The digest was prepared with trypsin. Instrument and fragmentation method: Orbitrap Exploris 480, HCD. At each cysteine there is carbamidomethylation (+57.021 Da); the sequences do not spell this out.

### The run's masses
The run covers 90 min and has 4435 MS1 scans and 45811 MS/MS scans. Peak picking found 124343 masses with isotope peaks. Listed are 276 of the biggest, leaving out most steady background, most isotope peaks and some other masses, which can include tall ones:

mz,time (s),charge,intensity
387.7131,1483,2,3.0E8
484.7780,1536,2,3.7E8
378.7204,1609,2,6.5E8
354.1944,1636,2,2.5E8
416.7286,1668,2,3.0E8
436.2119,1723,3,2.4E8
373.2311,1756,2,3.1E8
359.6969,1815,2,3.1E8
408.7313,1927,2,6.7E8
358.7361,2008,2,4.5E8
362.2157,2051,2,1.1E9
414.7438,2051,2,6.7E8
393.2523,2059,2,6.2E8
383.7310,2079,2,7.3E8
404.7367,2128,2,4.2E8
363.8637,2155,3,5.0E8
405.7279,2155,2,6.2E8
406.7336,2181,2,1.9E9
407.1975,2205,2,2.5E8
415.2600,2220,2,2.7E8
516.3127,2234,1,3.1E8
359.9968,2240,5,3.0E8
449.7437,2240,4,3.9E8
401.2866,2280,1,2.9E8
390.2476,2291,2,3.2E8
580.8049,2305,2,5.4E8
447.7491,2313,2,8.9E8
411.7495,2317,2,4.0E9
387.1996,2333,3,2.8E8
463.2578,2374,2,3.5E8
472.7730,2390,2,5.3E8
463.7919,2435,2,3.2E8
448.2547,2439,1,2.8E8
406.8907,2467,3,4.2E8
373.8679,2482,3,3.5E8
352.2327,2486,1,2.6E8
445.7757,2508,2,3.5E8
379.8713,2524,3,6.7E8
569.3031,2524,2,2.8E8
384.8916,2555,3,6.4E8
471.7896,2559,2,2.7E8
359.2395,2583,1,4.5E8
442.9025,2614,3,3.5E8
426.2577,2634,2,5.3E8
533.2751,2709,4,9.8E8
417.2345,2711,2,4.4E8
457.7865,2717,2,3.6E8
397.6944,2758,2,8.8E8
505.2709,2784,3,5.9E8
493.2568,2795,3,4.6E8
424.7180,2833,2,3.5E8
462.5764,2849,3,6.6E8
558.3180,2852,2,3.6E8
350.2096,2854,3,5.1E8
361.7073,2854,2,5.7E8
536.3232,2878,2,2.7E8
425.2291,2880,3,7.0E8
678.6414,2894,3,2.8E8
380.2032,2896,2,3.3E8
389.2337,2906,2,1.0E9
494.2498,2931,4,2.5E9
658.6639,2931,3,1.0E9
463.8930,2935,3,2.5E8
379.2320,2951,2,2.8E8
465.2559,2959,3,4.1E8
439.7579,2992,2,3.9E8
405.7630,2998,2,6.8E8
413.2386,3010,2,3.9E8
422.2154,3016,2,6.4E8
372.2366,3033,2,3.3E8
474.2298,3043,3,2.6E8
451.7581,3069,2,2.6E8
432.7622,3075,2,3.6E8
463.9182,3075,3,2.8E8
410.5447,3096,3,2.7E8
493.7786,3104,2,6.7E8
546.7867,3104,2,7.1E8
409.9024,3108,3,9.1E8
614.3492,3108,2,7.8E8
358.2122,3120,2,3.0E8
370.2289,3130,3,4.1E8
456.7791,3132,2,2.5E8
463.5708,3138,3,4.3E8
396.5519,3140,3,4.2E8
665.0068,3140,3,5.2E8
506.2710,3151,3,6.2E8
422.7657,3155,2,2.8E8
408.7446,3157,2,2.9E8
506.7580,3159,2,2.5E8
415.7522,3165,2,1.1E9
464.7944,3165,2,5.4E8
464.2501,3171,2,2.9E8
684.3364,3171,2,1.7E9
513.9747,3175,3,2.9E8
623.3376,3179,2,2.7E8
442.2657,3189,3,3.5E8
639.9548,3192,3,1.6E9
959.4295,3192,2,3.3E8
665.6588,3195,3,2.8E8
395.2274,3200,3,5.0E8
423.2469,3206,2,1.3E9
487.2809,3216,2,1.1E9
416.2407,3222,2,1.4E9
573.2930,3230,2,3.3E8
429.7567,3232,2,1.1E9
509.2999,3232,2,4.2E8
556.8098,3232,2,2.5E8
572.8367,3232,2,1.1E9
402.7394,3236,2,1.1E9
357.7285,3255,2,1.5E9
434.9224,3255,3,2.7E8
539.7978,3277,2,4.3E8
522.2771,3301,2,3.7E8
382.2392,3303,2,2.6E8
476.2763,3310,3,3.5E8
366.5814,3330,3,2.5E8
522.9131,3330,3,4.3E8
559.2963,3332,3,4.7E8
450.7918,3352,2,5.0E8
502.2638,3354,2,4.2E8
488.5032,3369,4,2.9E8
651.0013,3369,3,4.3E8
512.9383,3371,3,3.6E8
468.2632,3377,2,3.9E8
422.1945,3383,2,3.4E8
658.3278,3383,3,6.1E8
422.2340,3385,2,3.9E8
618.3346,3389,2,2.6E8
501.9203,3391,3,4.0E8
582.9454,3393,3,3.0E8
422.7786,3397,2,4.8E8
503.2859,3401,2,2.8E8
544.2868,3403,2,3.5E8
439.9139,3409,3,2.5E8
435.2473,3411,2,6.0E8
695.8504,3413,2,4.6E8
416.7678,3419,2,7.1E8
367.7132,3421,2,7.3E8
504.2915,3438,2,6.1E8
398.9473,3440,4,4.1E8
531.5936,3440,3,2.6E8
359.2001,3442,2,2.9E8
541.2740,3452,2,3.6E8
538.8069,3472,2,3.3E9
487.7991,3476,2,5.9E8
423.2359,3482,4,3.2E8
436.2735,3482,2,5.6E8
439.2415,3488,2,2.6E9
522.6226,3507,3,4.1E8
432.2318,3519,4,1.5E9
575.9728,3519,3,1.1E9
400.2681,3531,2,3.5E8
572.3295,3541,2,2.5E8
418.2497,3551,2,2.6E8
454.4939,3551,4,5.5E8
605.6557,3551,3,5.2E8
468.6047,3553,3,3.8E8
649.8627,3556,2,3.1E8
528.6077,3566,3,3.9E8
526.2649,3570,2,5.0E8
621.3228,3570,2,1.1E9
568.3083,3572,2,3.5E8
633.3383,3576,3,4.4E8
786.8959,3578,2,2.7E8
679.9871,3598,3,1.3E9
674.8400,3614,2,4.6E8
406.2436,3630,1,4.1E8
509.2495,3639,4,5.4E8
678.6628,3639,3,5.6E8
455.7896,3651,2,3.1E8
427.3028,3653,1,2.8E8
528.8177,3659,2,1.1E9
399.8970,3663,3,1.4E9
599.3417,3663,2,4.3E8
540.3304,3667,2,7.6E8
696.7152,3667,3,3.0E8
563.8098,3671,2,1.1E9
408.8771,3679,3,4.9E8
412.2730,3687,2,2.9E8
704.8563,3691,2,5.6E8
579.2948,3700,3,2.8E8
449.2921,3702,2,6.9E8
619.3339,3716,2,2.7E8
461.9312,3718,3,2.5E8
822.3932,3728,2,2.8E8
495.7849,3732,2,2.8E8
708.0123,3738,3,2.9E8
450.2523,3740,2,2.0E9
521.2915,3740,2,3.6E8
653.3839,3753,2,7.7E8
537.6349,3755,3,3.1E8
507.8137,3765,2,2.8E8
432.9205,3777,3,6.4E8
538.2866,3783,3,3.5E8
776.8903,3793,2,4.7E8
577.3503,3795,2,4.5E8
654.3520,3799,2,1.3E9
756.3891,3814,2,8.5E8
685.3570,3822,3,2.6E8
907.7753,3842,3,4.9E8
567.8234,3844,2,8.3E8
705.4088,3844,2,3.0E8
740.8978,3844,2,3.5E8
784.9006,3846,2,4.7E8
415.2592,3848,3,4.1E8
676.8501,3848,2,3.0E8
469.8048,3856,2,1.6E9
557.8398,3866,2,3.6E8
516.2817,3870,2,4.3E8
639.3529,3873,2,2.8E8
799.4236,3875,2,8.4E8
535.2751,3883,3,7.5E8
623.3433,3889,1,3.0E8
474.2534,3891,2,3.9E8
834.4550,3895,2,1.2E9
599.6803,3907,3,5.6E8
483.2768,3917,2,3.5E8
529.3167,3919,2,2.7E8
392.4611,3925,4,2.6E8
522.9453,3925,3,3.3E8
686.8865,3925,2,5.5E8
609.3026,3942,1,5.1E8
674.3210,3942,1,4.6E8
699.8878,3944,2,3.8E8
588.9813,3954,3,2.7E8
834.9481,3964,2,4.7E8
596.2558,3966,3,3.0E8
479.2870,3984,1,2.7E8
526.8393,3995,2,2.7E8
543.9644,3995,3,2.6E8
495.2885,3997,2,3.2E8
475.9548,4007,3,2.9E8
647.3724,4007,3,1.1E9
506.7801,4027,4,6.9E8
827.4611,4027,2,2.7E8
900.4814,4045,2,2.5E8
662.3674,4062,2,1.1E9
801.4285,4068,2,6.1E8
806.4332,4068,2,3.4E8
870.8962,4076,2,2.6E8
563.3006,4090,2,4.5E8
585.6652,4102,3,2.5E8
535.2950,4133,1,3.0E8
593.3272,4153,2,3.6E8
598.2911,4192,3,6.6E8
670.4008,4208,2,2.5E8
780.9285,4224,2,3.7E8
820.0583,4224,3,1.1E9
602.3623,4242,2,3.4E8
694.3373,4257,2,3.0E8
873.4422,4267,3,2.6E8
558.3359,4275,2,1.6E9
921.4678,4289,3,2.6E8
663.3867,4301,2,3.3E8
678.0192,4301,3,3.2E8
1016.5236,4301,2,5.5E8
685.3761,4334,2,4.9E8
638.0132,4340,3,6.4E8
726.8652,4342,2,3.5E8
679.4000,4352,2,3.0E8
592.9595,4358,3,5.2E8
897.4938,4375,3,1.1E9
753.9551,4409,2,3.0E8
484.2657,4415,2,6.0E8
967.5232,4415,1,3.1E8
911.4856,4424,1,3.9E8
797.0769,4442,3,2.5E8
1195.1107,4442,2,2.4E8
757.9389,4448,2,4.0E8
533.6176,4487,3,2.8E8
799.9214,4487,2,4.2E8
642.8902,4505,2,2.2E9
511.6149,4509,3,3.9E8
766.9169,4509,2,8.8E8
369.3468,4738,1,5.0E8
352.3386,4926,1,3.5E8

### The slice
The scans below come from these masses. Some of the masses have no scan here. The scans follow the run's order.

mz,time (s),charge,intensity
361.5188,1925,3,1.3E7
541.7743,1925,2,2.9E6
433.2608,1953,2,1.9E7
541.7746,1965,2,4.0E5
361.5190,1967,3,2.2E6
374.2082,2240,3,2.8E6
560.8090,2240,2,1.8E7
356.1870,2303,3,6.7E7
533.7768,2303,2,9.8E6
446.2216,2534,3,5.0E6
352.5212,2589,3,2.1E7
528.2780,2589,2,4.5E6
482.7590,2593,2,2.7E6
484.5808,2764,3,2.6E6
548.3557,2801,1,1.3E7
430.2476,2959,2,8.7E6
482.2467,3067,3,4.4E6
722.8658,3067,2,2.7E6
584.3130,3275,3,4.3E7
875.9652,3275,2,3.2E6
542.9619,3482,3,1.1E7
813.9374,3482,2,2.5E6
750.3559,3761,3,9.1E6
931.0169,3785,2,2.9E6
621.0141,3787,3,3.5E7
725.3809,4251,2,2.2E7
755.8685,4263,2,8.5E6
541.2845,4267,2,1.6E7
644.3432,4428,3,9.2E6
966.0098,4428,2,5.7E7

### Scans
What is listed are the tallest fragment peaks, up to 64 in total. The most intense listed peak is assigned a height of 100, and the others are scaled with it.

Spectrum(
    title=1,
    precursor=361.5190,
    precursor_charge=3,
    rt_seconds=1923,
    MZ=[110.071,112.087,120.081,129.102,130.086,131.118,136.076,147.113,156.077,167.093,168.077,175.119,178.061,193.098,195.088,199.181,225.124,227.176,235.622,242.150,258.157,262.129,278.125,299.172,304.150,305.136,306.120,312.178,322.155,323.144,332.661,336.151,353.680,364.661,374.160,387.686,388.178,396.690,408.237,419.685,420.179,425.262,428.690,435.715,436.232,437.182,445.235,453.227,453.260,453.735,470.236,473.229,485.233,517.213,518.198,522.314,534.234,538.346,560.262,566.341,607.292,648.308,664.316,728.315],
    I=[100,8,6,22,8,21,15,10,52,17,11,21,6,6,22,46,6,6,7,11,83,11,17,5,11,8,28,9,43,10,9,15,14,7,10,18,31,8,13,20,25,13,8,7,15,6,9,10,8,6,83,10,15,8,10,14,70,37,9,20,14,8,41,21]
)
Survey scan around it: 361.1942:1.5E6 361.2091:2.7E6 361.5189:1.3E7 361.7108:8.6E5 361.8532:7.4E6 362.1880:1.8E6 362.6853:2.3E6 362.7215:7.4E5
Possible identities: {"ILQGHPDM[Oxidation]R": "99%"}
Identified fragments: [(110.071, "imm H"), (112.087, "imm R-NH3"), (175.119, "y1"), (199.181, "a2"), (227.176, "b2"), (258.157, "y2-CH4SO"), (299.172, "int. LQG"), (304.150, "y5-CH4SO 2+"), (322.155, "y2"), (323.144, "int. QGH"), (332.661, "y6-CH4SO 2+"), (336.151, "y5 2+"), (364.661, "y6 2+"), (396.690, "y7-CH4SO 2+"), (419.685, "y7-H2O 2+"), (420.179, "y7-NH3 2+"), (428.690, "y7 2+"), (436.232, "int. LQGH"), (437.182, "y3"), (470.236, "y4-CH4SO"), (485.233, "y8 2+"), (517.213, "y4-NH3"), (534.234, "y4"), (607.292, "y5-CH4SO"), (664.316, "y6-CH4SO"), (728.315, "y6")]

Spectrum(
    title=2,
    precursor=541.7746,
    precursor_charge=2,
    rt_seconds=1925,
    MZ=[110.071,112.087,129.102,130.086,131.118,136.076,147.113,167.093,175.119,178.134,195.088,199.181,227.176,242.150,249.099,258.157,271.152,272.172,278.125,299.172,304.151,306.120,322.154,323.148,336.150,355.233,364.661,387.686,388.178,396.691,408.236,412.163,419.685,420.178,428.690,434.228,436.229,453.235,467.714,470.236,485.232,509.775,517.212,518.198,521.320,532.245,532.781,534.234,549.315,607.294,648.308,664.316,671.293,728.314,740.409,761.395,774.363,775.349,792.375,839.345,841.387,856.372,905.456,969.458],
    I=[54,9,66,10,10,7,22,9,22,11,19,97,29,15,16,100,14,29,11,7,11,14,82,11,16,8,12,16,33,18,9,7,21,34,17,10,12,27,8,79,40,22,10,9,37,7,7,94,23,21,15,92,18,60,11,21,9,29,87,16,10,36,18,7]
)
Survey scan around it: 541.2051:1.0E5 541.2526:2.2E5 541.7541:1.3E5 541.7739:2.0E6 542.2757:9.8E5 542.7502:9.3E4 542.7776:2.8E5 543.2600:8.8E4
The same neutral mass as scan 1, in a different charge state and at about the same time. Recurring here: scan 1's y1, y2, y4, y5 2+, y6, y6 2+, y7 2+ and y8 2+.
Possible identities: {"ILQGHPDM[Oxidation]R": "99%"}
Identified fragments: [(110.071, "imm H"), (112.087, "imm R-NH3"), (167.093, "int. GH-CO"), (175.119, "y1"), (195.088, "int. GH"), (199.181, "a2"), (227.176, "b2"), (242.150, "int. LQ"), (258.157, "y2-CH4SO"), (299.172, "int. LQG"), (304.151, "y5-CH4SO 2+"), (322.154, "y2"), (323.148, "int. QGH"), (336.150, "y5 2+"), (355.233, "b3"), (364.661, "y6 2+"), (396.691, "y7-CH4SO 2+"), (419.685, "y7-H2O 2+"), (420.178, "y7-NH3 2+"), (428.690, "y7 2+"), (436.229, "int. LQGH"), (453.235, "y8-CH4SO 2+"), (470.236, "y4-CH4SO"), (485.232, "y8 2+"), (509.775, "prec-CH4SO 2+"), (517.212, "y4-NH3"), (521.320, "a5"), (534.234, "y4"), (549.315, "b5"), (607.294, "y5-CH4SO"), (664.316, "y6-CH4SO"), (671.293, "y5"), (728.314, "y6"), (761.395, "b7"), (792.375, "y7-CH4SO"), (839.345, "y7-NH3"), (856.372, "y7"), (905.456, "y8-CH4SO"), (969.458, "y8")]

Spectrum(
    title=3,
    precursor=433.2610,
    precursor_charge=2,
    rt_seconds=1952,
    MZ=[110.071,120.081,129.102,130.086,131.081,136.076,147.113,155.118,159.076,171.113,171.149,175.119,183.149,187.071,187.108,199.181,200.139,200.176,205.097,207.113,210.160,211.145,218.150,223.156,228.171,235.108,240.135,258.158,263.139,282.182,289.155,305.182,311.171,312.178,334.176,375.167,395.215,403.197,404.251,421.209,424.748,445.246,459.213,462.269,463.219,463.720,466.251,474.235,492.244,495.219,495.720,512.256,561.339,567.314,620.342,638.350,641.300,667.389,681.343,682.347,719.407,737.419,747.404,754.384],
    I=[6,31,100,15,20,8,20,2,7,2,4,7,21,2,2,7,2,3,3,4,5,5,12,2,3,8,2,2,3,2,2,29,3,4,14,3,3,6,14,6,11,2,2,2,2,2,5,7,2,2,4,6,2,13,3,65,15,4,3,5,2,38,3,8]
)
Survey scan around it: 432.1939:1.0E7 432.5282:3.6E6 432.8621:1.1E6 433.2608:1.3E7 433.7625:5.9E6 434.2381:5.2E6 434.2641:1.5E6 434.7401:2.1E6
Possible identities: {"KVAYVSAK": "99%"}
Identified fragments: [(129.102, "y1-H2O"), (130.086, "y1-NH3"), (131.081, "int. SA-CO"), (136.076, "imm Y"), (147.113, "y1"), (159.076, "int. SA"), (171.113, "int. VA"), (187.108, "int. VS"), (200.139, "y2-H2O"), (200.176, "a2"), (207.113, "int. AY-CO"), (210.160, "b2-H2O"), (211.145, "b2-NH3"), (218.150, "y2"), (228.171, "b2"), (235.108, "int. AY"), (263.139, "int. YV"), (282.182, "b3-NH3"), (305.182, "y3"), (334.176, "int. VAY"), (404.251, "y4"), (421.209, "int. AYVS"), (424.748, "prec-NH3 2+"), (445.246, "b4-NH3"), (462.269, "b4"), (561.339, "b5"), (567.314, "y5"), (620.342, "y6-H2O"), (638.350, "y6"), (719.407, "b7"), (737.419, "y7")]

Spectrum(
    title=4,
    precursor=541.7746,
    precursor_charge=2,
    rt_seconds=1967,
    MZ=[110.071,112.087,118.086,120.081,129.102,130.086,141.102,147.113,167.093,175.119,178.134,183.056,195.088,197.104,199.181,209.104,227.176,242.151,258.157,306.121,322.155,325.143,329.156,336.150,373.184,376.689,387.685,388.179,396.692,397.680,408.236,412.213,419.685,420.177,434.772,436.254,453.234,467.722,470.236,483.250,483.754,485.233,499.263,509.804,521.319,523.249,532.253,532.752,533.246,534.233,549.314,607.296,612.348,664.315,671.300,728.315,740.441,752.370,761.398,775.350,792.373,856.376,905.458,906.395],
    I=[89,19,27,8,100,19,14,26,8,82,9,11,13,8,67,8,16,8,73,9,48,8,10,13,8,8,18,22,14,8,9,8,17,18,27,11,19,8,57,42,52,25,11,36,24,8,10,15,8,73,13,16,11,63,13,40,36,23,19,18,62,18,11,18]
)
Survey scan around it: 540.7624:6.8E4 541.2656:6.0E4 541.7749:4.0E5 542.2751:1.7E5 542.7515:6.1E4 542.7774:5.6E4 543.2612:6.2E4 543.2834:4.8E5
Same precursor as scan 2. Shared peaks include scan 2's y1, y2, y4, y5, y5 2+, y6, y7 and y8 2+.
Possible identities: {"ILQGHPDM[Oxidation]R": "99%"}
Identified fragments: [(110.071, "imm H"), (112.087, "imm R-NH3"), (175.119, "y1"), (199.181, "a2"), (227.176, "b2"), (258.157, "y2-CH4SO"), (322.155, "y2"), (336.150, "y5 2+"), (373.184, "y3-CH4SO"), (419.685, "y7-H2O 2+"), (420.177, "y7-NH3 2+"), (453.234, "y8-CH4SO 2+"), (470.236, "y4-CH4SO"), (485.233, "y8 2+"), (521.319, "a5"), (534.233, "y4"), (549.314, "b5"), (607.296, "y5-CH4SO"), (664.315, "y6-CH4SO"), (671.300, "y5"), (728.315, "y6"), (761.398, "b7"), (792.373, "y7-CH4SO"), (856.376, "y7"), (905.458, "y8-CH4SO")]

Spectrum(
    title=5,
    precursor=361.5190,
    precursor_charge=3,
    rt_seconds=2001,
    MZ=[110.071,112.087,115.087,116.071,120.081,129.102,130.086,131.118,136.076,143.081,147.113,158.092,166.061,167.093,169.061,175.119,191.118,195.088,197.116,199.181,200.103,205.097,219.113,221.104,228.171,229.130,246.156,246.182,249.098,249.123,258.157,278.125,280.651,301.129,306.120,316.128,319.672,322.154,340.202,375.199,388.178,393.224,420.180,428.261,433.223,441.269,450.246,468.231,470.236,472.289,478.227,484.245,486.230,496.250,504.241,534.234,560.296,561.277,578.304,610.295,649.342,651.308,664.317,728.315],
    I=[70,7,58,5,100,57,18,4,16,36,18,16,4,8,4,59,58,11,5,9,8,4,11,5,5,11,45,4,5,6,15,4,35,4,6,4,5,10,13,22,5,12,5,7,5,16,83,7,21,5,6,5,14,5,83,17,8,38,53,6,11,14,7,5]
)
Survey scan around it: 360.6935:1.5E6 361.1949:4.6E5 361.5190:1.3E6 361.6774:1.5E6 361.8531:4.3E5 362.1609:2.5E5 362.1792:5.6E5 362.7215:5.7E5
Same precursor as scan 1. The peaks in common include scan 1's y1, y2, y4 and y6.
Possible identities: {"ILQGHPDM[Oxidation]R": "95%"}
Identified fragments: [(110.071, "imm H"), (112.087, "imm R-NH3"), (158.092, "y1-NH3"), (175.119, "y1"), (199.181, "a2"), (258.157, "y2-CH4SO"), (322.154, "y2"), (420.180, "y7-NH3 2+"), (470.236, "y4-CH4SO"), (534.234, "y4"), (664.317, "y6-CH4SO"), (728.315, "y6")]

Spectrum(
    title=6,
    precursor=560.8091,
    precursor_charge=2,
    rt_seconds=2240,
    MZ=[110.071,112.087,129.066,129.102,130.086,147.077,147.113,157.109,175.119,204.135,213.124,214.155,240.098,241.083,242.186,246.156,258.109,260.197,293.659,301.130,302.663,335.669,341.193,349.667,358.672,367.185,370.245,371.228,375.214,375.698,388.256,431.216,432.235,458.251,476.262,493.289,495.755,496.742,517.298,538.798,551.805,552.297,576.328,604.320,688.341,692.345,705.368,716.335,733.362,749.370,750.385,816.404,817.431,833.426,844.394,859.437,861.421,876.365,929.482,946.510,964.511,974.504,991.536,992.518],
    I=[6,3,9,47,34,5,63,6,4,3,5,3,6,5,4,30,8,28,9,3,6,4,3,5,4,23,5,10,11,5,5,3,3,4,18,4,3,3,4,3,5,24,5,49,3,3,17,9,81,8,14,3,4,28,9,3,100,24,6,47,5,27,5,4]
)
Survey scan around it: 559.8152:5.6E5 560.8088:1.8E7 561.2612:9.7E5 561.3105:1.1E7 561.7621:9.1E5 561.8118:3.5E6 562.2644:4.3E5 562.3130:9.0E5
Possible identities: {"RFATQEQIK": "99%"}
Identified fragments: [(112.087, "imm R-NH3"), (129.102, "y1-H2O"), (130.086, "y1-NH3"), (147.113, "y1"), (240.098, "int. QE-H2O"), (242.186, "y2-H2O"), (258.109, "int. QE"), (260.197, "y2"), (293.659, "b5-H2O 2+"), (302.663, "b5 2+"), (358.672, "b6-NH3 2+"), (367.185, "b6 2+"), (370.245, "y3-H2O"), (371.228, "y3-NH3"), (375.214, "b3"), (388.256, "y3"), (431.216, "b7 2+"), (458.251, "b4-H2O"), (476.262, "b4"), (517.298, "y4"), (551.805, "prec-H2O 2+"), (552.297, "prec-NH3 2+"), (576.328, "a5"), (604.320, "b5"), (705.368, "a6"), (716.335, "b6-NH3"), (733.362, "b6"), (833.426, "a7"), (844.394, "b7-NH3"), (861.421, "b7"), (946.510, "a8"), (964.511, "y8"), (974.504, "b8")]

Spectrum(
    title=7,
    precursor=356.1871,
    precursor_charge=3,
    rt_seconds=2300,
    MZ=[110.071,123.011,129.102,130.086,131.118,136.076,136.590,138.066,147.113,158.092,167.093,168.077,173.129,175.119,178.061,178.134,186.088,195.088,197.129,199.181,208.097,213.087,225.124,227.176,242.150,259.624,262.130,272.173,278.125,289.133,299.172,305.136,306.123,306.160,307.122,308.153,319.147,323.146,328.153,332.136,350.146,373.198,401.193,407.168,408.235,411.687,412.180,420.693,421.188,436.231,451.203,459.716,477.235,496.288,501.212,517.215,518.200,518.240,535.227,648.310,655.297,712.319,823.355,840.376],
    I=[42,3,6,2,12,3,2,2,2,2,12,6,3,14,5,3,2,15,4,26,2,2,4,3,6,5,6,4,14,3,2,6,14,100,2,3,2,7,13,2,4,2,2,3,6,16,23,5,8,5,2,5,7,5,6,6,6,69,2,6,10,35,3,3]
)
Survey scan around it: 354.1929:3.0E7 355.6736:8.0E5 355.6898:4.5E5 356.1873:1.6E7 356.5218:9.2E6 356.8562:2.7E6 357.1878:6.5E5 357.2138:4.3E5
Compared with scan 2, this peptide measures about 16.00 Da lighter. Shared peaks include scan 2's b2 and y1. Moved by the same mass, divided by the ion's charge: scan 2's y2 to 306.160, y4 to 518.240, y5 to 655.297, y5 2+ to 328.153, y6 to 712.319.
Possible identities: {"ILQGHPDMR": "99%"}
Identified fragments: [(110.071, "imm H"), (158.092, "y1-NH3"), (167.093, "int. GH-CO"), (175.119, "y1"), (186.088, "int. QG"), (195.088, "int. GH"), (199.181, "a2"), (213.087, "int. PD"), (227.176, "b2"), (242.150, "int. LQ"), (259.624, "y4 2+"), (289.133, "y2-NH3"), (299.172, "int. LQG"), (306.160, "y2"), (319.147, "y5-H2O 2+"), (323.146, "int. QGH"), (328.153, "y5 2+"), (350.146, "int. HPD"), (407.168, "int. GHPD"), (411.687, "y7-H2O 2+"), (412.180, "y7-NH3 2+"), (420.693, "y7 2+"), (421.188, "y3"), (436.231, "int. LQGH"), (477.235, "y8 2+"), (501.212, "y4-NH3"), (518.240, "y4"), (655.297, "y5"), (712.319, "y6"), (823.355, "y7-NH3"), (840.376, "y7")]

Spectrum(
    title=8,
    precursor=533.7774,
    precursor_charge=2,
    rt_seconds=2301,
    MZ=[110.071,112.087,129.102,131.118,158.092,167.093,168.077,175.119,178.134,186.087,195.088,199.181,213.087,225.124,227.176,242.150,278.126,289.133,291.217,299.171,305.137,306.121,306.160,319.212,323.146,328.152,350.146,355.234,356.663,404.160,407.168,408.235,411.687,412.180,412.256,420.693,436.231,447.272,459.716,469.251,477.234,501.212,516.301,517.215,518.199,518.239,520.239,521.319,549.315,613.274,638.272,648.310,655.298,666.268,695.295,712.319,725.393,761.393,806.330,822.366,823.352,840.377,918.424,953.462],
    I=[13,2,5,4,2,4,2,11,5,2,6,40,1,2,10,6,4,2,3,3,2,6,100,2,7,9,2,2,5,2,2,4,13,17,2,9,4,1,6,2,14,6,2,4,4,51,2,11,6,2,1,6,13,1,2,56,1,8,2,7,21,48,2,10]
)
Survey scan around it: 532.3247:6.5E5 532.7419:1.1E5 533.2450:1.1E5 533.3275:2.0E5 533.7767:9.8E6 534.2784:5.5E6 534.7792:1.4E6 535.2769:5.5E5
Same neutral mass as scan 7, in a different charge state and at about the same time. The peaks in common include scan 7's y2, y4, y5, y5 2+, y6, y7, y7 2+ and y8 2+.
Possible identities: {"ILQGHPDMR": "99%"}
Identified fragments: [(110.071, "imm H"), (112.087, "imm R-NH3"), (158.092, "y1-NH3"), (167.093, "int. GH-CO"), (175.119, "y1"), (186.087, "int. QG"), (195.088, "int. GH"), (199.181, "a2"), (213.087, "int. PD"), (227.176, "b2"), (242.150, "int. LQ"), (289.133, "y2-NH3"), (299.171, "int. LQG"), (306.160, "y2"), (323.146, "int. QGH"), (328.152, "y5 2+"), (350.146, "int. HPD"), (355.234, "b3"), (356.663, "y6 2+"), (404.160, "y3-NH3"), (407.168, "int. GHPD"), (411.687, "y7-H2O 2+"), (412.180, "y7-NH3 2+"), (412.256, "b4"), (420.693, "y7 2+"), (436.231, "int. LQGH"), (477.234, "y8 2+"), (501.212, "y4-NH3"), (518.239, "y4"), (521.319, "a5"), (549.315, "b5"), (638.272, "y5-NH3"), (655.298, "y5"), (695.295, "y6-NH3"), (712.319, "y6"), (761.393, "b7"), (822.366, "y7-H2O"), (823.352, "y7-NH3"), (840.377, "y7"), (953.462, "y8")]

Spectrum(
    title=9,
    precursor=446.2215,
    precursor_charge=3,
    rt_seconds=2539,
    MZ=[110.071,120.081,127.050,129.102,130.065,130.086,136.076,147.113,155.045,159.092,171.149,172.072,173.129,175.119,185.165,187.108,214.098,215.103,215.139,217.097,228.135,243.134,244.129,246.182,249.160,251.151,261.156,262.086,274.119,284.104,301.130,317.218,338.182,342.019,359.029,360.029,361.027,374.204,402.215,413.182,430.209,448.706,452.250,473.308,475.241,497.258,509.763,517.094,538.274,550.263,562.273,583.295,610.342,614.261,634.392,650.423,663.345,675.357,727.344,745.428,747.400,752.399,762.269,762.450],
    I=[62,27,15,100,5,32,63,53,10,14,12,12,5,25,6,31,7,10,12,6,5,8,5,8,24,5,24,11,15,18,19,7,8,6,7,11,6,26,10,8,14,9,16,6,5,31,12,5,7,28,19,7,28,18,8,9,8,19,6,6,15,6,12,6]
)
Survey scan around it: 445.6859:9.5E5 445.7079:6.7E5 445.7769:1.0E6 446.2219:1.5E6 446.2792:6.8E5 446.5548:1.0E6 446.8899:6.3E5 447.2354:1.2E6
Possible identities: {"GNFDGVHLGHQR": "99%"}
Identified fragments: [(110.071, "imm H"), (120.081, "imm F"), (155.045, "b2-NH3"), (172.072, "b2"), (175.119, "y1"), (301.130, "b3-H2O"), (374.204, "y6 2+"), (452.250, "y8 2+"), (497.258, "y4"), (509.763, "y9 2+"), (583.295, "y10 2+"), (610.342, "y5"), (747.400, "y6")]

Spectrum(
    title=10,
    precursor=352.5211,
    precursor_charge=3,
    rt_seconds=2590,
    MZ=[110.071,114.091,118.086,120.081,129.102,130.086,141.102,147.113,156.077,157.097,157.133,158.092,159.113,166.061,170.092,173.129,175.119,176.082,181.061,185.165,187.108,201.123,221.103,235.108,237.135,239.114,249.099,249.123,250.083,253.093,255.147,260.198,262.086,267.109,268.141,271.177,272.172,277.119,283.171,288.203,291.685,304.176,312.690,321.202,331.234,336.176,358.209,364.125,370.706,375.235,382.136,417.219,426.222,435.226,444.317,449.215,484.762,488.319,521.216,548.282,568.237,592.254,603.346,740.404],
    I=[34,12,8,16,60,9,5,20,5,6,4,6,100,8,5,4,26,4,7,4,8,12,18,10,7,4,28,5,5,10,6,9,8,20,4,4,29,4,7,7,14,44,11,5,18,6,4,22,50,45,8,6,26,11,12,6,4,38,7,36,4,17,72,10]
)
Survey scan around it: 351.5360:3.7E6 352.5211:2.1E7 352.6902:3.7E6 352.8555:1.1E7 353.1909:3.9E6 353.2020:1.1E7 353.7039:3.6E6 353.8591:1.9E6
Possible identities: {"SVEHDISLR": "99%"}
Identified fragments: [(110.071, "imm H"), (158.092, "y1-NH3"), (159.113, "a2"), (173.129, "int. IS-CO"), (175.119, "y1"), (187.108, "b2"), (201.123, "int. IS"), (239.114, "int. EH-CO"), (249.099, "int. EH-H2O"), (253.093, "int. HD"), (267.109, "int. EH"), (271.177, "y2-NH3"), (288.203, "y2"), (358.209, "y3-NH3"), (364.125, "int. EHD-H2O"), (370.706, "y6 2+"), (375.235, "y3"), (382.136, "int. EHD"), (426.222, "y7-H2O 2+"), (435.226, "y7 2+"), (484.762, "y8 2+"), (488.319, "y4"), (568.237, "b5"), (603.346, "y5"), (740.404, "y6")]

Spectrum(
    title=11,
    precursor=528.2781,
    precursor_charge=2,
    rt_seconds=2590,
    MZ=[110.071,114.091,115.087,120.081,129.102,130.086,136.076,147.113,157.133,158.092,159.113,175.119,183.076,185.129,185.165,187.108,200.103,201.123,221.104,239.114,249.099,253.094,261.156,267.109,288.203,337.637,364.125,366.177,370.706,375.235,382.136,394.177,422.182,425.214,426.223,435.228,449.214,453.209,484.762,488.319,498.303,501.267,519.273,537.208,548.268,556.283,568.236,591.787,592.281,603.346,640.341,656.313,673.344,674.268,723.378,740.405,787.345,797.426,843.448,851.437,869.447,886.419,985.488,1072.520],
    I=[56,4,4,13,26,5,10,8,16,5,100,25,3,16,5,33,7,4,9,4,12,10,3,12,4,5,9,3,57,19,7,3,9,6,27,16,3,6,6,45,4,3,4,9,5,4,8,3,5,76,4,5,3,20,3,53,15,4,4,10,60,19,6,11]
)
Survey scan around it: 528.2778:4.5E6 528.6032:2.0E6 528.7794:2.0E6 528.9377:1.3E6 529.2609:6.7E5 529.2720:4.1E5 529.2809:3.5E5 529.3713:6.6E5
Same neutral mass as scan 10, in a different charge state and at about the same time. Shared peaks include that scan's y2, y3, y4, y5, y6, y6 2+, y7 2+ and y8 2+.
Possible identities: {"SVEHDISLR": "99%"}
Identified fragments: [(110.071, "imm H"), (158.092, "y1-NH3"), (159.113, "a2"), (175.119, "y1"), (187.108, "b2"), (201.123, "int. IS"), (239.114, "int. EH-CO"), (249.099, "int. EH-H2O"), (253.094, "int. HD"), (267.109, "int. EH"), (288.203, "y2"), (364.125, "int. EHD-H2O"), (366.177, "int. VEH"), (370.706, "y6 2+"), (375.235, "y3"), (382.136, "int. EHD"), (425.214, "a4"), (426.223, "y7-H2O 2+"), (435.228, "y7 2+"), (453.209, "b4"), (484.762, "y8 2+"), (488.319, "y4"), (519.273, "prec-H2O 2+"), (568.236, "b5"), (603.346, "y5"), (723.378, "y6-NH3"), (740.405, "y6"), (851.437, "y7-H2O"), (869.447, "y7")]
Probable second peptide in the scan: IAAQQSVVIHDSCR (3+), giving b2 185.129, y3 422.182, y4 537.208, y5 674.268, y7 886.419, y8 985.488, y9 1072.520

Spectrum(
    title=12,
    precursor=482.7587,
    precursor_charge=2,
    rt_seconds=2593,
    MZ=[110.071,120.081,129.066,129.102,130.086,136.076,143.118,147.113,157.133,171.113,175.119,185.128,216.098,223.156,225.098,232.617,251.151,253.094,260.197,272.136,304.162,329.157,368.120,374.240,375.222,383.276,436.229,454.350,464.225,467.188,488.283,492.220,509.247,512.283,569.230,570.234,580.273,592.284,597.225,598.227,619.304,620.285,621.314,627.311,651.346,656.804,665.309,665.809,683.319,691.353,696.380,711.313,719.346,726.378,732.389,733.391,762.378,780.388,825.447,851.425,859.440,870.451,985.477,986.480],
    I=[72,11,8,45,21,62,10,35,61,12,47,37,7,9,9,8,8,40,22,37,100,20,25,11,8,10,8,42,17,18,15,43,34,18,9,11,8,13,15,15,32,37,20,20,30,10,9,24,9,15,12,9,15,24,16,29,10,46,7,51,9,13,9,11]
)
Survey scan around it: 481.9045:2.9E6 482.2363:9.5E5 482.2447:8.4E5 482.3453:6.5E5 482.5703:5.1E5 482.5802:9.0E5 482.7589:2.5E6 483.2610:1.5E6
Possible identities: {"LAEYNNLK": "99%"}
Identified fragments: [(129.102, "y1-H2O"), (130.086, "y1-NH3"), (136.076, "imm Y"), (147.113, "y1"), (157.133, "a2"), (185.128, "b2"), (260.197, "y2"), (374.240, "y3"), (488.283, "y4"), (651.346, "y5"), (762.378, "y6-H2O"), (780.388, "y6"), (851.425, "y7")]

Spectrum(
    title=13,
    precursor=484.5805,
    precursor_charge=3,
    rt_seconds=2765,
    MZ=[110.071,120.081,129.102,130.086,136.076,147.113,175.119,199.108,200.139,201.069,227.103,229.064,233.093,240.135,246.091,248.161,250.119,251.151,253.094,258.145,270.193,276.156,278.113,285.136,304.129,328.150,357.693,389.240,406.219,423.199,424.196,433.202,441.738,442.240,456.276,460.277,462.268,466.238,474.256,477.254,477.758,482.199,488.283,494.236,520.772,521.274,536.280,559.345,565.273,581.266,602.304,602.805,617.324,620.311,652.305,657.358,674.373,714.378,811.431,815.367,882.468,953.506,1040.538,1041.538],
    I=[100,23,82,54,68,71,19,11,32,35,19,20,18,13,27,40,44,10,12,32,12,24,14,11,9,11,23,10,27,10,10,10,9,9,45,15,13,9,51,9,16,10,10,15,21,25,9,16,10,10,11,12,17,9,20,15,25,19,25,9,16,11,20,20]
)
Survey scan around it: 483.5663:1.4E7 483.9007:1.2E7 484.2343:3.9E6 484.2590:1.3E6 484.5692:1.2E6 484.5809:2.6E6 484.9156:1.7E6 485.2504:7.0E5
Possible identities: {"NLHFHDTIPETK": "90%"}
Identified fragments: [(110.071, "imm H"), (120.081, "imm F"), (129.102, "y1-H2O"), (130.086, "y1-NH3"), (147.113, "y1"), (200.139, "a2"), (248.161, "y2"), (328.150, "int. PET"), (424.196, "b7-H2O 2+"), (433.202, "b7 2+"), (474.256, "y4")]
Probable second peptide in the scan: MNYSAAHDVALEK (3+), giving b2 246.091, y2 276.156, y3 389.240, y4 460.277, y5 559.345, y6 674.373, y7 811.431, y8 882.468, y9 953.506, y10 1040.538

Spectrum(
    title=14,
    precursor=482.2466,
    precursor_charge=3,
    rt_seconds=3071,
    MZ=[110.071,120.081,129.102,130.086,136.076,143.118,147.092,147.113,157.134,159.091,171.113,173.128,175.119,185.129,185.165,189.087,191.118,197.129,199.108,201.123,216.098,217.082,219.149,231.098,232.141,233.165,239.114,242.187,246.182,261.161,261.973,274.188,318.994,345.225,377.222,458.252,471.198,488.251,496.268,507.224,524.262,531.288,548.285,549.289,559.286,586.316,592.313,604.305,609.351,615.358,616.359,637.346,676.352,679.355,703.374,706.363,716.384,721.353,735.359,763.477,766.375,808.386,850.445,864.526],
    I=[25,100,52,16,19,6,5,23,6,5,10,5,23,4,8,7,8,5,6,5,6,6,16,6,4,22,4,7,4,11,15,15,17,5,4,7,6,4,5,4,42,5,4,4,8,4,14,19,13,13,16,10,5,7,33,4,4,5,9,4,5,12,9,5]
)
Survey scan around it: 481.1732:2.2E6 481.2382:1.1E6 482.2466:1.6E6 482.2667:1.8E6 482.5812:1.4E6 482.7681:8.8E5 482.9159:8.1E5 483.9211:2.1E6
Possible identities: {"RFYGISESQMVK": "99%"}
Identified fragments: [(120.081, "imm F"), (129.102, "y1-H2O"), (130.086, "y1-NH3"), (136.076, "imm Y"), (147.113, "y1"), (246.182, "y2"), (377.222, "y3"), (488.251, "y4-NH3"), (496.268, "a4"), (524.262, "b4"), (592.313, "y5"), (609.351, "a5"), (637.346, "b5"), (706.363, "b6-H2O"), (721.353, "y6"), (808.386, "y7")]

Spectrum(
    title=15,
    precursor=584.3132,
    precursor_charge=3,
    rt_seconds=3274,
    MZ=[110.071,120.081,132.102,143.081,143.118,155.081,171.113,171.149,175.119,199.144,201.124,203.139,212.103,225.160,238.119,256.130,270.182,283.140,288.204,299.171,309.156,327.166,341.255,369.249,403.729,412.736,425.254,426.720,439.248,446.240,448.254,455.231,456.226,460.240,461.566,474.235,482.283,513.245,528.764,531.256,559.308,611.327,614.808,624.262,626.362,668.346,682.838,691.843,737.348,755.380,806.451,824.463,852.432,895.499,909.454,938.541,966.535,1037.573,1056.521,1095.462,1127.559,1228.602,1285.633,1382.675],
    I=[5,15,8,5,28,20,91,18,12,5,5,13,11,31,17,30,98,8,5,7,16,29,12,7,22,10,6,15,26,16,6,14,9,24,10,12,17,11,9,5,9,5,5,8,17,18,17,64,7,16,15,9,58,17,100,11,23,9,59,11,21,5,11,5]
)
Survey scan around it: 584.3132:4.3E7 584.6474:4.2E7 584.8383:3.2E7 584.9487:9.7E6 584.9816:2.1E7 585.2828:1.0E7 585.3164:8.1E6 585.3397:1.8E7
Possible identities: {"VAVVPGTAFGPSGEGHIR": "99%"}
Identified fragments: [(110.071, "imm H"), (120.081, "imm F"), (143.118, "a2"), (155.081, "int. PG"), (171.113, "b2"), (171.149, "int. VV-CO"), (175.119, "y1"), (199.144, "int. VV"), (238.119, "int. PGT-H2O"), (256.130, "int. PGT"), (270.182, "b3"), (288.204, "y2"), (327.166, "int. PGTA"), (341.255, "a4"), (369.249, "b4"), (426.720, "y8 2+"), (455.231, "y9 2+"), (474.235, "int. PGTAF"), (482.283, "y4"), (528.764, "y10 2+"), (531.256, "int. PGTAFG"), (611.327, "y5"), (614.808, "y12 2+"), (668.346, "y6"), (682.838, "y14-H2O 2+"), (691.843, "y14 2+"), (755.380, "y7"), (824.463, "b9-H2O"), (852.432, "y8"), (909.454, "y9"), (1056.521, "y10"), (1127.559, "y11"), (1228.602, "y12"), (1285.633, "y13"), (1382.675, "y14")]

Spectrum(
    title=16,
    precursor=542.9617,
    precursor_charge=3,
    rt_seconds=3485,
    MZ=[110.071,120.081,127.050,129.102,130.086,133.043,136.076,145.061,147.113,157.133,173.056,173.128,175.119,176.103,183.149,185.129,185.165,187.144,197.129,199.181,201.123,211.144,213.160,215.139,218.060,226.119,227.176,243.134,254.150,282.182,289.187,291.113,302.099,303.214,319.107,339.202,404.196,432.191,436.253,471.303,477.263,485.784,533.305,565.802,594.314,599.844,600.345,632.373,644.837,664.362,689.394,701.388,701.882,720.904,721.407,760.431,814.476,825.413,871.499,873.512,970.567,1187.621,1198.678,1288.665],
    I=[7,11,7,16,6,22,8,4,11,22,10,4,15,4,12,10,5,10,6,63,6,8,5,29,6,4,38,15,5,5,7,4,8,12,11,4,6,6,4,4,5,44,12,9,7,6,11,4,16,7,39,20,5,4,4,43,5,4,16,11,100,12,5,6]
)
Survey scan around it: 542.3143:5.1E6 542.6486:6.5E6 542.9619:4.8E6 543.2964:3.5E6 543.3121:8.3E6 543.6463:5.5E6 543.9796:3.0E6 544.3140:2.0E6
Possible identities: {"GDEIEIVGLTEAPRK": "99%"}
Identified fragments: [(129.102, "y1-H2O"), (130.086, "y1-NH3"), (145.061, "a2"), (147.113, "y1"), (173.056, "b2"), (302.099, "b3"), (303.214, "y2"), (436.253, "y8 2+"), (471.303, "y4"), (485.784, "y9 2+"), (600.345, "y5"), (701.388, "y6"), (814.476, "y7"), (871.499, "y8"), (970.567, "y9")]

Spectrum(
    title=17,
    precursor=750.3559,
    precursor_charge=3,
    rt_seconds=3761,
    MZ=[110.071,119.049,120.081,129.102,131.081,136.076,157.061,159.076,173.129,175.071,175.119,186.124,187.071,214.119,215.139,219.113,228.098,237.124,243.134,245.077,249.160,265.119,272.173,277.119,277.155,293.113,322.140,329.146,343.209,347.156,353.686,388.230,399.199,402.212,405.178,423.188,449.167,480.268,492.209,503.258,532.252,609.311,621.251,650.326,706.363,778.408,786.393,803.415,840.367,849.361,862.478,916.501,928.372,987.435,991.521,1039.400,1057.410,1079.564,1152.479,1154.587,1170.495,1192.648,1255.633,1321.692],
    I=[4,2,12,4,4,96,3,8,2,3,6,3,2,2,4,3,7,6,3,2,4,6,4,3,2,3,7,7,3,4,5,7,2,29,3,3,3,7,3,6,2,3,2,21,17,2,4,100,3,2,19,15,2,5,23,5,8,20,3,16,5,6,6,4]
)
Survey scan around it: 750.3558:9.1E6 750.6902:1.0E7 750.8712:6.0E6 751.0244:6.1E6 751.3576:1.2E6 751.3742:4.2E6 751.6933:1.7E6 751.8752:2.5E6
Possible identities: {"TGYTGEDGFEIYLPPEHAPR": "99%"}
Identified fragments: [(110.071, "imm H"), (120.081, "imm F"), (131.081, "a2"), (136.076, "imm Y"), (159.076, "b2"), (175.119, "y1"), (187.071, "int. GE"), (215.139, "int. EI-CO"), (237.124, "int. YT-CO"), (243.134, "int. EI"), (245.077, "int. ED"), (249.160, "int. IY-CO"), (265.119, "int. YT"), (272.173, "y2"), (277.119, "int. FE"), (277.155, "int. IY"), (322.140, "b3"), (343.209, "y3"), (353.686, "y6 2+"), (402.212, "y7 2+"), (405.178, "b4-H2O"), (423.188, "b4"), (449.167, "int. EDGF"), (480.268, "y4"), (532.252, "int. PPEHA"), (609.311, "y5"), (706.363, "y6"), (786.393, "y7-NH3"), (803.415, "y7"), (916.501, "y8"), (928.372, "b9"), (1039.400, "b10-H2O"), (1057.410, "b10"), (1079.564, "y9"), (1152.479, "b11-H2O"), (1170.495, "b11"), (1192.648, "y10"), (1321.692, "y11")]
Probable second peptide in the scan: SSATYELVFDNVR (2+), giving b2 175.071, b4 347.156, y3 388.230, y4 503.258, y5 650.326, y7 862.478, y8 991.521, y9 1154.587, y10 1255.633

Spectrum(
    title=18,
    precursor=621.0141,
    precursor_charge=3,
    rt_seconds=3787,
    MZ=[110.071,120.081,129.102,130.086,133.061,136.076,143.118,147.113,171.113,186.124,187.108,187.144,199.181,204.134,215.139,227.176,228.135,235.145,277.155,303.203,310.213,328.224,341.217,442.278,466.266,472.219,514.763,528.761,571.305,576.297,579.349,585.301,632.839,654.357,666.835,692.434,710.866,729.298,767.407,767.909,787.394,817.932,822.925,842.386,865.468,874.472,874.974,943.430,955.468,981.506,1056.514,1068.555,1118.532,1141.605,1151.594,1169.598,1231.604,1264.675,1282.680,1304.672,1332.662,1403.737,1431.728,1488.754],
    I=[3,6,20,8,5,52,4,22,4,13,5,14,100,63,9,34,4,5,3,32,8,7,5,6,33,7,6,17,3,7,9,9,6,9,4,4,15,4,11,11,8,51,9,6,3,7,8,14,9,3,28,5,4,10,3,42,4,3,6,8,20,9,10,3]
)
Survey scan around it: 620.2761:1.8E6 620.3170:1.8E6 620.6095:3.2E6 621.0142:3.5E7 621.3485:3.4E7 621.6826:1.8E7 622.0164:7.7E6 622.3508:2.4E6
Possible identities: {"LLTLARPDCELIYVGK": "99%"}
Identified fragments: [(129.102, "y1-H2O"), (130.086, "y1-NH3"), (136.076, "imm Y"), (147.113, "y1"), (186.124, "y2-H2O"), (187.108, "y2-NH3"), (187.144, "int. LT-CO"), (199.181, "a2"), (204.134, "y2"), (215.139, "int. LT"), (227.176, "b2"), (277.155, "int. IY"), (303.203, "y3"), (310.213, "b3-H2O"), (328.224, "b3"), (442.278, "int. TLAR"), (466.266, "y4"), (576.297, "b10-H2O 2+"), (579.349, "y5"), (585.301, "b10 2+"), (632.839, "b11-H2O 2+"), (666.835, "y11-NH3 2+"), (692.434, "y6"), (710.866, "y12 2+"), (767.407, "y13 2+"), (767.909, "y13 2+ 13C"), (817.932, "y14 2+"), (865.468, "y15-H2O 2+"), (874.472, "y15 2+"), (874.974, "y15 2+ 13C"), (981.506, "y8"), (1141.605, "a10"), (1151.594, "b10-H2O"), (1169.598, "b10"), (1264.675, "b11-H2O"), (1282.680, "b11"), (1332.662, "y11-NH3")]

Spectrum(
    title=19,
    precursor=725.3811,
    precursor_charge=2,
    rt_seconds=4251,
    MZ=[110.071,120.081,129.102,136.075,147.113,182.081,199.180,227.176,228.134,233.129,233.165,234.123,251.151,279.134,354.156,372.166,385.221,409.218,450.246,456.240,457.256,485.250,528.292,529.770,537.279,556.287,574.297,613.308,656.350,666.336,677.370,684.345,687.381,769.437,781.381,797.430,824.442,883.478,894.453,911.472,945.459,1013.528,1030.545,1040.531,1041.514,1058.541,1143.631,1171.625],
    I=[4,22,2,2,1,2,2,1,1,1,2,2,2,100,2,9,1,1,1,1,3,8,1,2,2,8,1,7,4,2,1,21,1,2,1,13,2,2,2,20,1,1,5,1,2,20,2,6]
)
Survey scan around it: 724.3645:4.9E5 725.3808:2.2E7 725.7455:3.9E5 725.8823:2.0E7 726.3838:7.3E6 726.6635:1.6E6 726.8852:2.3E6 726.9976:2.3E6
Possible identities: {"FSHLAGAINFIPY": "99%"}
Identified fragments: [(110.071, "imm H"), (120.081, "imm F"), (136.075, "imm Y"), (182.081, "y1"), (228.134, "int. IN"), (251.151, "int. HL"), (279.134, "y2"), (354.156, "b3-H2O"), (372.166, "b3"), (409.218, "int. SHLA"), (456.240, "b9 2+"), (457.256, "a4"), (485.250, "b4"), (528.292, "a5"), (529.770, "b10 2+"), (556.287, "b5"), (613.308, "b6"), (656.350, "a7"), (666.336, "b7-H2O"), (684.345, "b7"), (769.437, "a8"), (797.430, "b8"), (883.478, "a9"), (894.453, "b9-NH3"), (911.472, "b9"), (1030.545, "a10"), (1040.531, "b10-H2O"), (1041.514, "b10-NH3"), (1058.541, "b10"), (1143.631, "a11"), (1171.625, "b11")]

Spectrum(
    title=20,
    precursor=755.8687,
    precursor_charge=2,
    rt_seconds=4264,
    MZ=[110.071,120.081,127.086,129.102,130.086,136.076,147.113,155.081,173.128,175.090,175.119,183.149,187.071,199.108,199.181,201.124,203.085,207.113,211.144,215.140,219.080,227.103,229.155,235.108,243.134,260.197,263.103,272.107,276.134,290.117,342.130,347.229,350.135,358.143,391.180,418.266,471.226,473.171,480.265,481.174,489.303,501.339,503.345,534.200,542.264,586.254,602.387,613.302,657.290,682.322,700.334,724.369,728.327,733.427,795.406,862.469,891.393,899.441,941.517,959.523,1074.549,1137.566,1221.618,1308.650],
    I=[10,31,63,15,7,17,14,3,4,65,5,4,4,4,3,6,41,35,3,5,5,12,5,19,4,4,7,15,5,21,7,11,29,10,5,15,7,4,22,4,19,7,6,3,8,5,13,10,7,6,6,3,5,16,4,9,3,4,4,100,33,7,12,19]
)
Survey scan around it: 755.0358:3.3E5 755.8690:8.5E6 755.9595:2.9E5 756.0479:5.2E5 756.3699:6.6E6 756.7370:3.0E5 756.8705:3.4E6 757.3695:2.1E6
Possible identities: {"AMSFDPEMLAASIK": "99%"}
Identified fragments: [(120.081, "imm F"), (129.102, "y1-H2O"), (130.086, "y1-NH3"), (147.113, "y1"), (173.128, "int. SI-CO"), (175.090, "a2"), (199.108, "int. PE-CO"), (201.124, "int. SI"), (203.085, "b2"), (207.113, "int. SF-CO"), (219.080, "int. MS"), (227.103, "int. PE"), (235.108, "int. SF"), (260.197, "y2"), (263.103, "int. FD"), (272.107, "b3-H2O"), (290.117, "b3"), (342.130, "int. DPE"), (347.229, "y3"), (350.135, "int. SFD"), (358.143, "int. PEM"), (418.266, "y4"), (471.226, "int. PEML"), (473.171, "int. DPEM"), (480.265, "y9 2+"), (481.174, "int. MSFD"), (489.303, "y5"), (534.200, "b5-H2O"), (542.264, "int. PEMLA"), (602.387, "y6"), (613.302, "int. PEMLAA"), (733.427, "y7"), (862.469, "y8"), (941.517, "y9-H2O"), (959.523, "y9"), (1074.549, "y10"), (1221.618, "y11"), (1308.650, "y12")]

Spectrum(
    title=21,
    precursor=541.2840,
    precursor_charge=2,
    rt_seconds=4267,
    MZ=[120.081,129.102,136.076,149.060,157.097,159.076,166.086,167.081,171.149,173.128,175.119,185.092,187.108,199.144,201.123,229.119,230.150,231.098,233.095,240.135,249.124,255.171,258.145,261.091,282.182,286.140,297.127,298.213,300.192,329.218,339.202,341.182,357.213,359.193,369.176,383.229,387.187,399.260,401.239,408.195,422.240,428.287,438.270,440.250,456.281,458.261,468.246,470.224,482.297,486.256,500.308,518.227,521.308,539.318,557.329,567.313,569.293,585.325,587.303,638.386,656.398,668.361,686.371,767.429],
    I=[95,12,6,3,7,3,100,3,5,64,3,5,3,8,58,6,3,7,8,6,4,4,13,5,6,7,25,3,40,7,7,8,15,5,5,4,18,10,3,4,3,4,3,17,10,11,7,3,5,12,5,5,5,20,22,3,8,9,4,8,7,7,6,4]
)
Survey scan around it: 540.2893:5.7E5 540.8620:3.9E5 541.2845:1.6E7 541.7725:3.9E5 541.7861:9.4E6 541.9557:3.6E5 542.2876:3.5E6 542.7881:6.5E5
Possible identities: unidentified

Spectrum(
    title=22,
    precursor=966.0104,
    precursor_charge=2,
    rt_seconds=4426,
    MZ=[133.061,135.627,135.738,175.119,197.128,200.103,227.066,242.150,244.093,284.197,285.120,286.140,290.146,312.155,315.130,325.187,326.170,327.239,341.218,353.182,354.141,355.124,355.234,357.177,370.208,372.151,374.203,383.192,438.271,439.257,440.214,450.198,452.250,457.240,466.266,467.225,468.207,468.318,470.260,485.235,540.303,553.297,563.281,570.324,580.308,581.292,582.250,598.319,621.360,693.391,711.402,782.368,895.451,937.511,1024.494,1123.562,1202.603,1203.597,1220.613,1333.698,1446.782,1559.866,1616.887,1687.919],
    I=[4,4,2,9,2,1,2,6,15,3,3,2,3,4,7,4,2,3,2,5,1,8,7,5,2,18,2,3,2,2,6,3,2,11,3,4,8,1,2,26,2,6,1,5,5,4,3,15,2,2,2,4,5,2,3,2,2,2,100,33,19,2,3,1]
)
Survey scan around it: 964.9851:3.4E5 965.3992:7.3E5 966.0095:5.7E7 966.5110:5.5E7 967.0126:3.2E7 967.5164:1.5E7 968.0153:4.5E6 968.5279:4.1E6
Possible identities: {"DQAGLIIPVEITVYEDR": "99%"}
Identified fragments: [(175.119, "y1"), (197.128, "int. PV"), (200.103, "int. QA"), (227.066, "b2-NH3"), (242.150, "int. AGL"), (244.093, "b2"), (284.197, "int. GLI"), (290.146, "y2"), (315.130, "b3"), (326.170, "int. PVE"), (354.141, "b4-H2O"), (355.124, "b4-NH3"), (355.234, "int. AGLI"), (370.208, "int. QAGL"), (372.151, "b4"), (439.257, "int. IPVE"), (457.240, "a5"), (467.225, "b5-H2O"), (468.207, "b5-NH3"), (485.235, "b5"), (540.303, "int. PVEIT"), (570.324, "a6"), (580.308, "b6-H2O"), (581.292, "b6-NH3"), (582.250, "y4"), (598.319, "b6"), (693.391, "b7-H2O"), (711.402, "b7"), (782.368, "y6"), (895.451, "y7"), (1024.494, "y8"), (1123.562, "y9"), (1202.603, "y10-H2O"), (1203.597, "y10-NH3"), (1220.613, "y10"), (1333.698, "y11"), (1446.782, "y12"), (1559.866, "y13"), (1616.887, "y14"), (1687.919, "y15")]

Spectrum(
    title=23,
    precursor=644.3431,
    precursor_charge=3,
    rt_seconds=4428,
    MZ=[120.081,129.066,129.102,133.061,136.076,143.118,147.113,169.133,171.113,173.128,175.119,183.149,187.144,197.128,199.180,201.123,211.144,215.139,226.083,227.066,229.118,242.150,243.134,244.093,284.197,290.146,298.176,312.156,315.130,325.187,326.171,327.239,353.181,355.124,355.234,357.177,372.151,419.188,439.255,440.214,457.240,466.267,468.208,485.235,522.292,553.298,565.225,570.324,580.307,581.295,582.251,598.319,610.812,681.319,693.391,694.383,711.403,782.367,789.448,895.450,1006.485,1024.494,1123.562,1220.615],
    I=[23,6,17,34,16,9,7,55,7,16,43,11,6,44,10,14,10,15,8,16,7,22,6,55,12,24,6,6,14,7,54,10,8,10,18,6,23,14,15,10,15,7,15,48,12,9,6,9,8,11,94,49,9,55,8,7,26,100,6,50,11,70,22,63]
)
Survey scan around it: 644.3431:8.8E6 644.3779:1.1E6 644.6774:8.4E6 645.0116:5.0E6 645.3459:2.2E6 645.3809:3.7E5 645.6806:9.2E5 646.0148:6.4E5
The same neutral mass as scan 22, in a different charge state and at about the same time. Recurring here: that scan's y1, y2, y4, y6, y7, y8, y9 and y10.
Possible identities: {"DQAGLIIPVEITVYEDR": "99%"}
Identified fragments: [(129.066, "int. AG"), (136.076, "imm Y"), (143.118, "int. GL-CO"), (169.133, "int. PV-CO"), (171.113, "int. GL"), (173.128, "int. TV-CO"), (175.119, "y1"), (183.149, "int. IP-CO"), (187.144, "int. IT-CO"), (197.128, "int. PV"), (201.123, "int. TV"), (211.144, "int. IP"), (215.139, "int. IT"), (226.083, "b2-H2O"), (227.066, "b2-NH3"), (229.118, "int. VE"), (242.150, "int. AGL"), (243.134, "int. EI"), (244.093, "b2"), (284.197, "int. GLI"), (290.146, "y2"), (315.130, "b3"), (326.171, "int. PVE"), (355.124, "b4-NH3"), (355.234, "int. AGLI"), (372.151, "b4"), (419.188, "y3"), (439.255, "int. IPVE"), (457.240, "a5"), (468.208, "b5-NH3"), (485.235, "b5"), (565.225, "y4-NH3"), (570.324, "a6"), (580.307, "b6-H2O"), (581.295, "b6-NH3"), (582.251, "y4"), (598.319, "b6"), (610.812, "y10 2+"), (681.319, "y5"), (693.391, "b7-H2O"), (694.383, "b7-NH3"), (711.403, "b7"), (782.367, "y6"), (895.450, "y7"), (1006.485, "y8-H2O"), (1024.494, "y8"), (1123.562, "y9"), (1220.615, "y10")]

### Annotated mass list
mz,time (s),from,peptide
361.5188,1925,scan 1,ILQGHPDM[Oxidation]R
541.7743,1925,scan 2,ILQGHPDM[Oxidation]R
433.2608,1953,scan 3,KVAYVSAK
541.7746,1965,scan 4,ILQGHPDM[Oxidation]R
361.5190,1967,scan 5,ILQGHPDM[Oxidation]R
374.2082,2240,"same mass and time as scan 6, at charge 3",RFATQEQIK
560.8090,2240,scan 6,RFATQEQIK
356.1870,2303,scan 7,ILQGHPDMR
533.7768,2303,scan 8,ILQGHPDMR
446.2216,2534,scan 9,GNFDGVHLGHQR
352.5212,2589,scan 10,SVEHDISLR
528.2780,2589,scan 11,SVEHDISLR
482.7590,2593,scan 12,LAEYNNLK
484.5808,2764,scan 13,NLHFHDTIPETK
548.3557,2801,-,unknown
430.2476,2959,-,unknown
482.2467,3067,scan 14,RFYGISESQMVK
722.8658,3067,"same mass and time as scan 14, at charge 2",RFYGISESQMVK
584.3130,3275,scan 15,VAVVPGTAFGPSGEGHIR
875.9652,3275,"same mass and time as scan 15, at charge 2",VAVVPGTAFGPSGEGHIR
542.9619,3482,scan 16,GDEIEIVGLTEAPRK
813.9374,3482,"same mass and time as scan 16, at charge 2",GDEIEIVGLTEAPRK
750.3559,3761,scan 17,TGYTGEDGFEIYLPPEHAPR
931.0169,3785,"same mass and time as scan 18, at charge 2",LLTLARPDCELIYVGK
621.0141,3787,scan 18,LLTLARPDCELIYVGK
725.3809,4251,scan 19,FSHLAGAINFIPY
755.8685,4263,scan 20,AMSFDPEMLAASIK
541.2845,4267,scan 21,unknown
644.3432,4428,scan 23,DQAGLIIPVEITVYEDR
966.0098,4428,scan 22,DQAGLIIPVEITVYEDR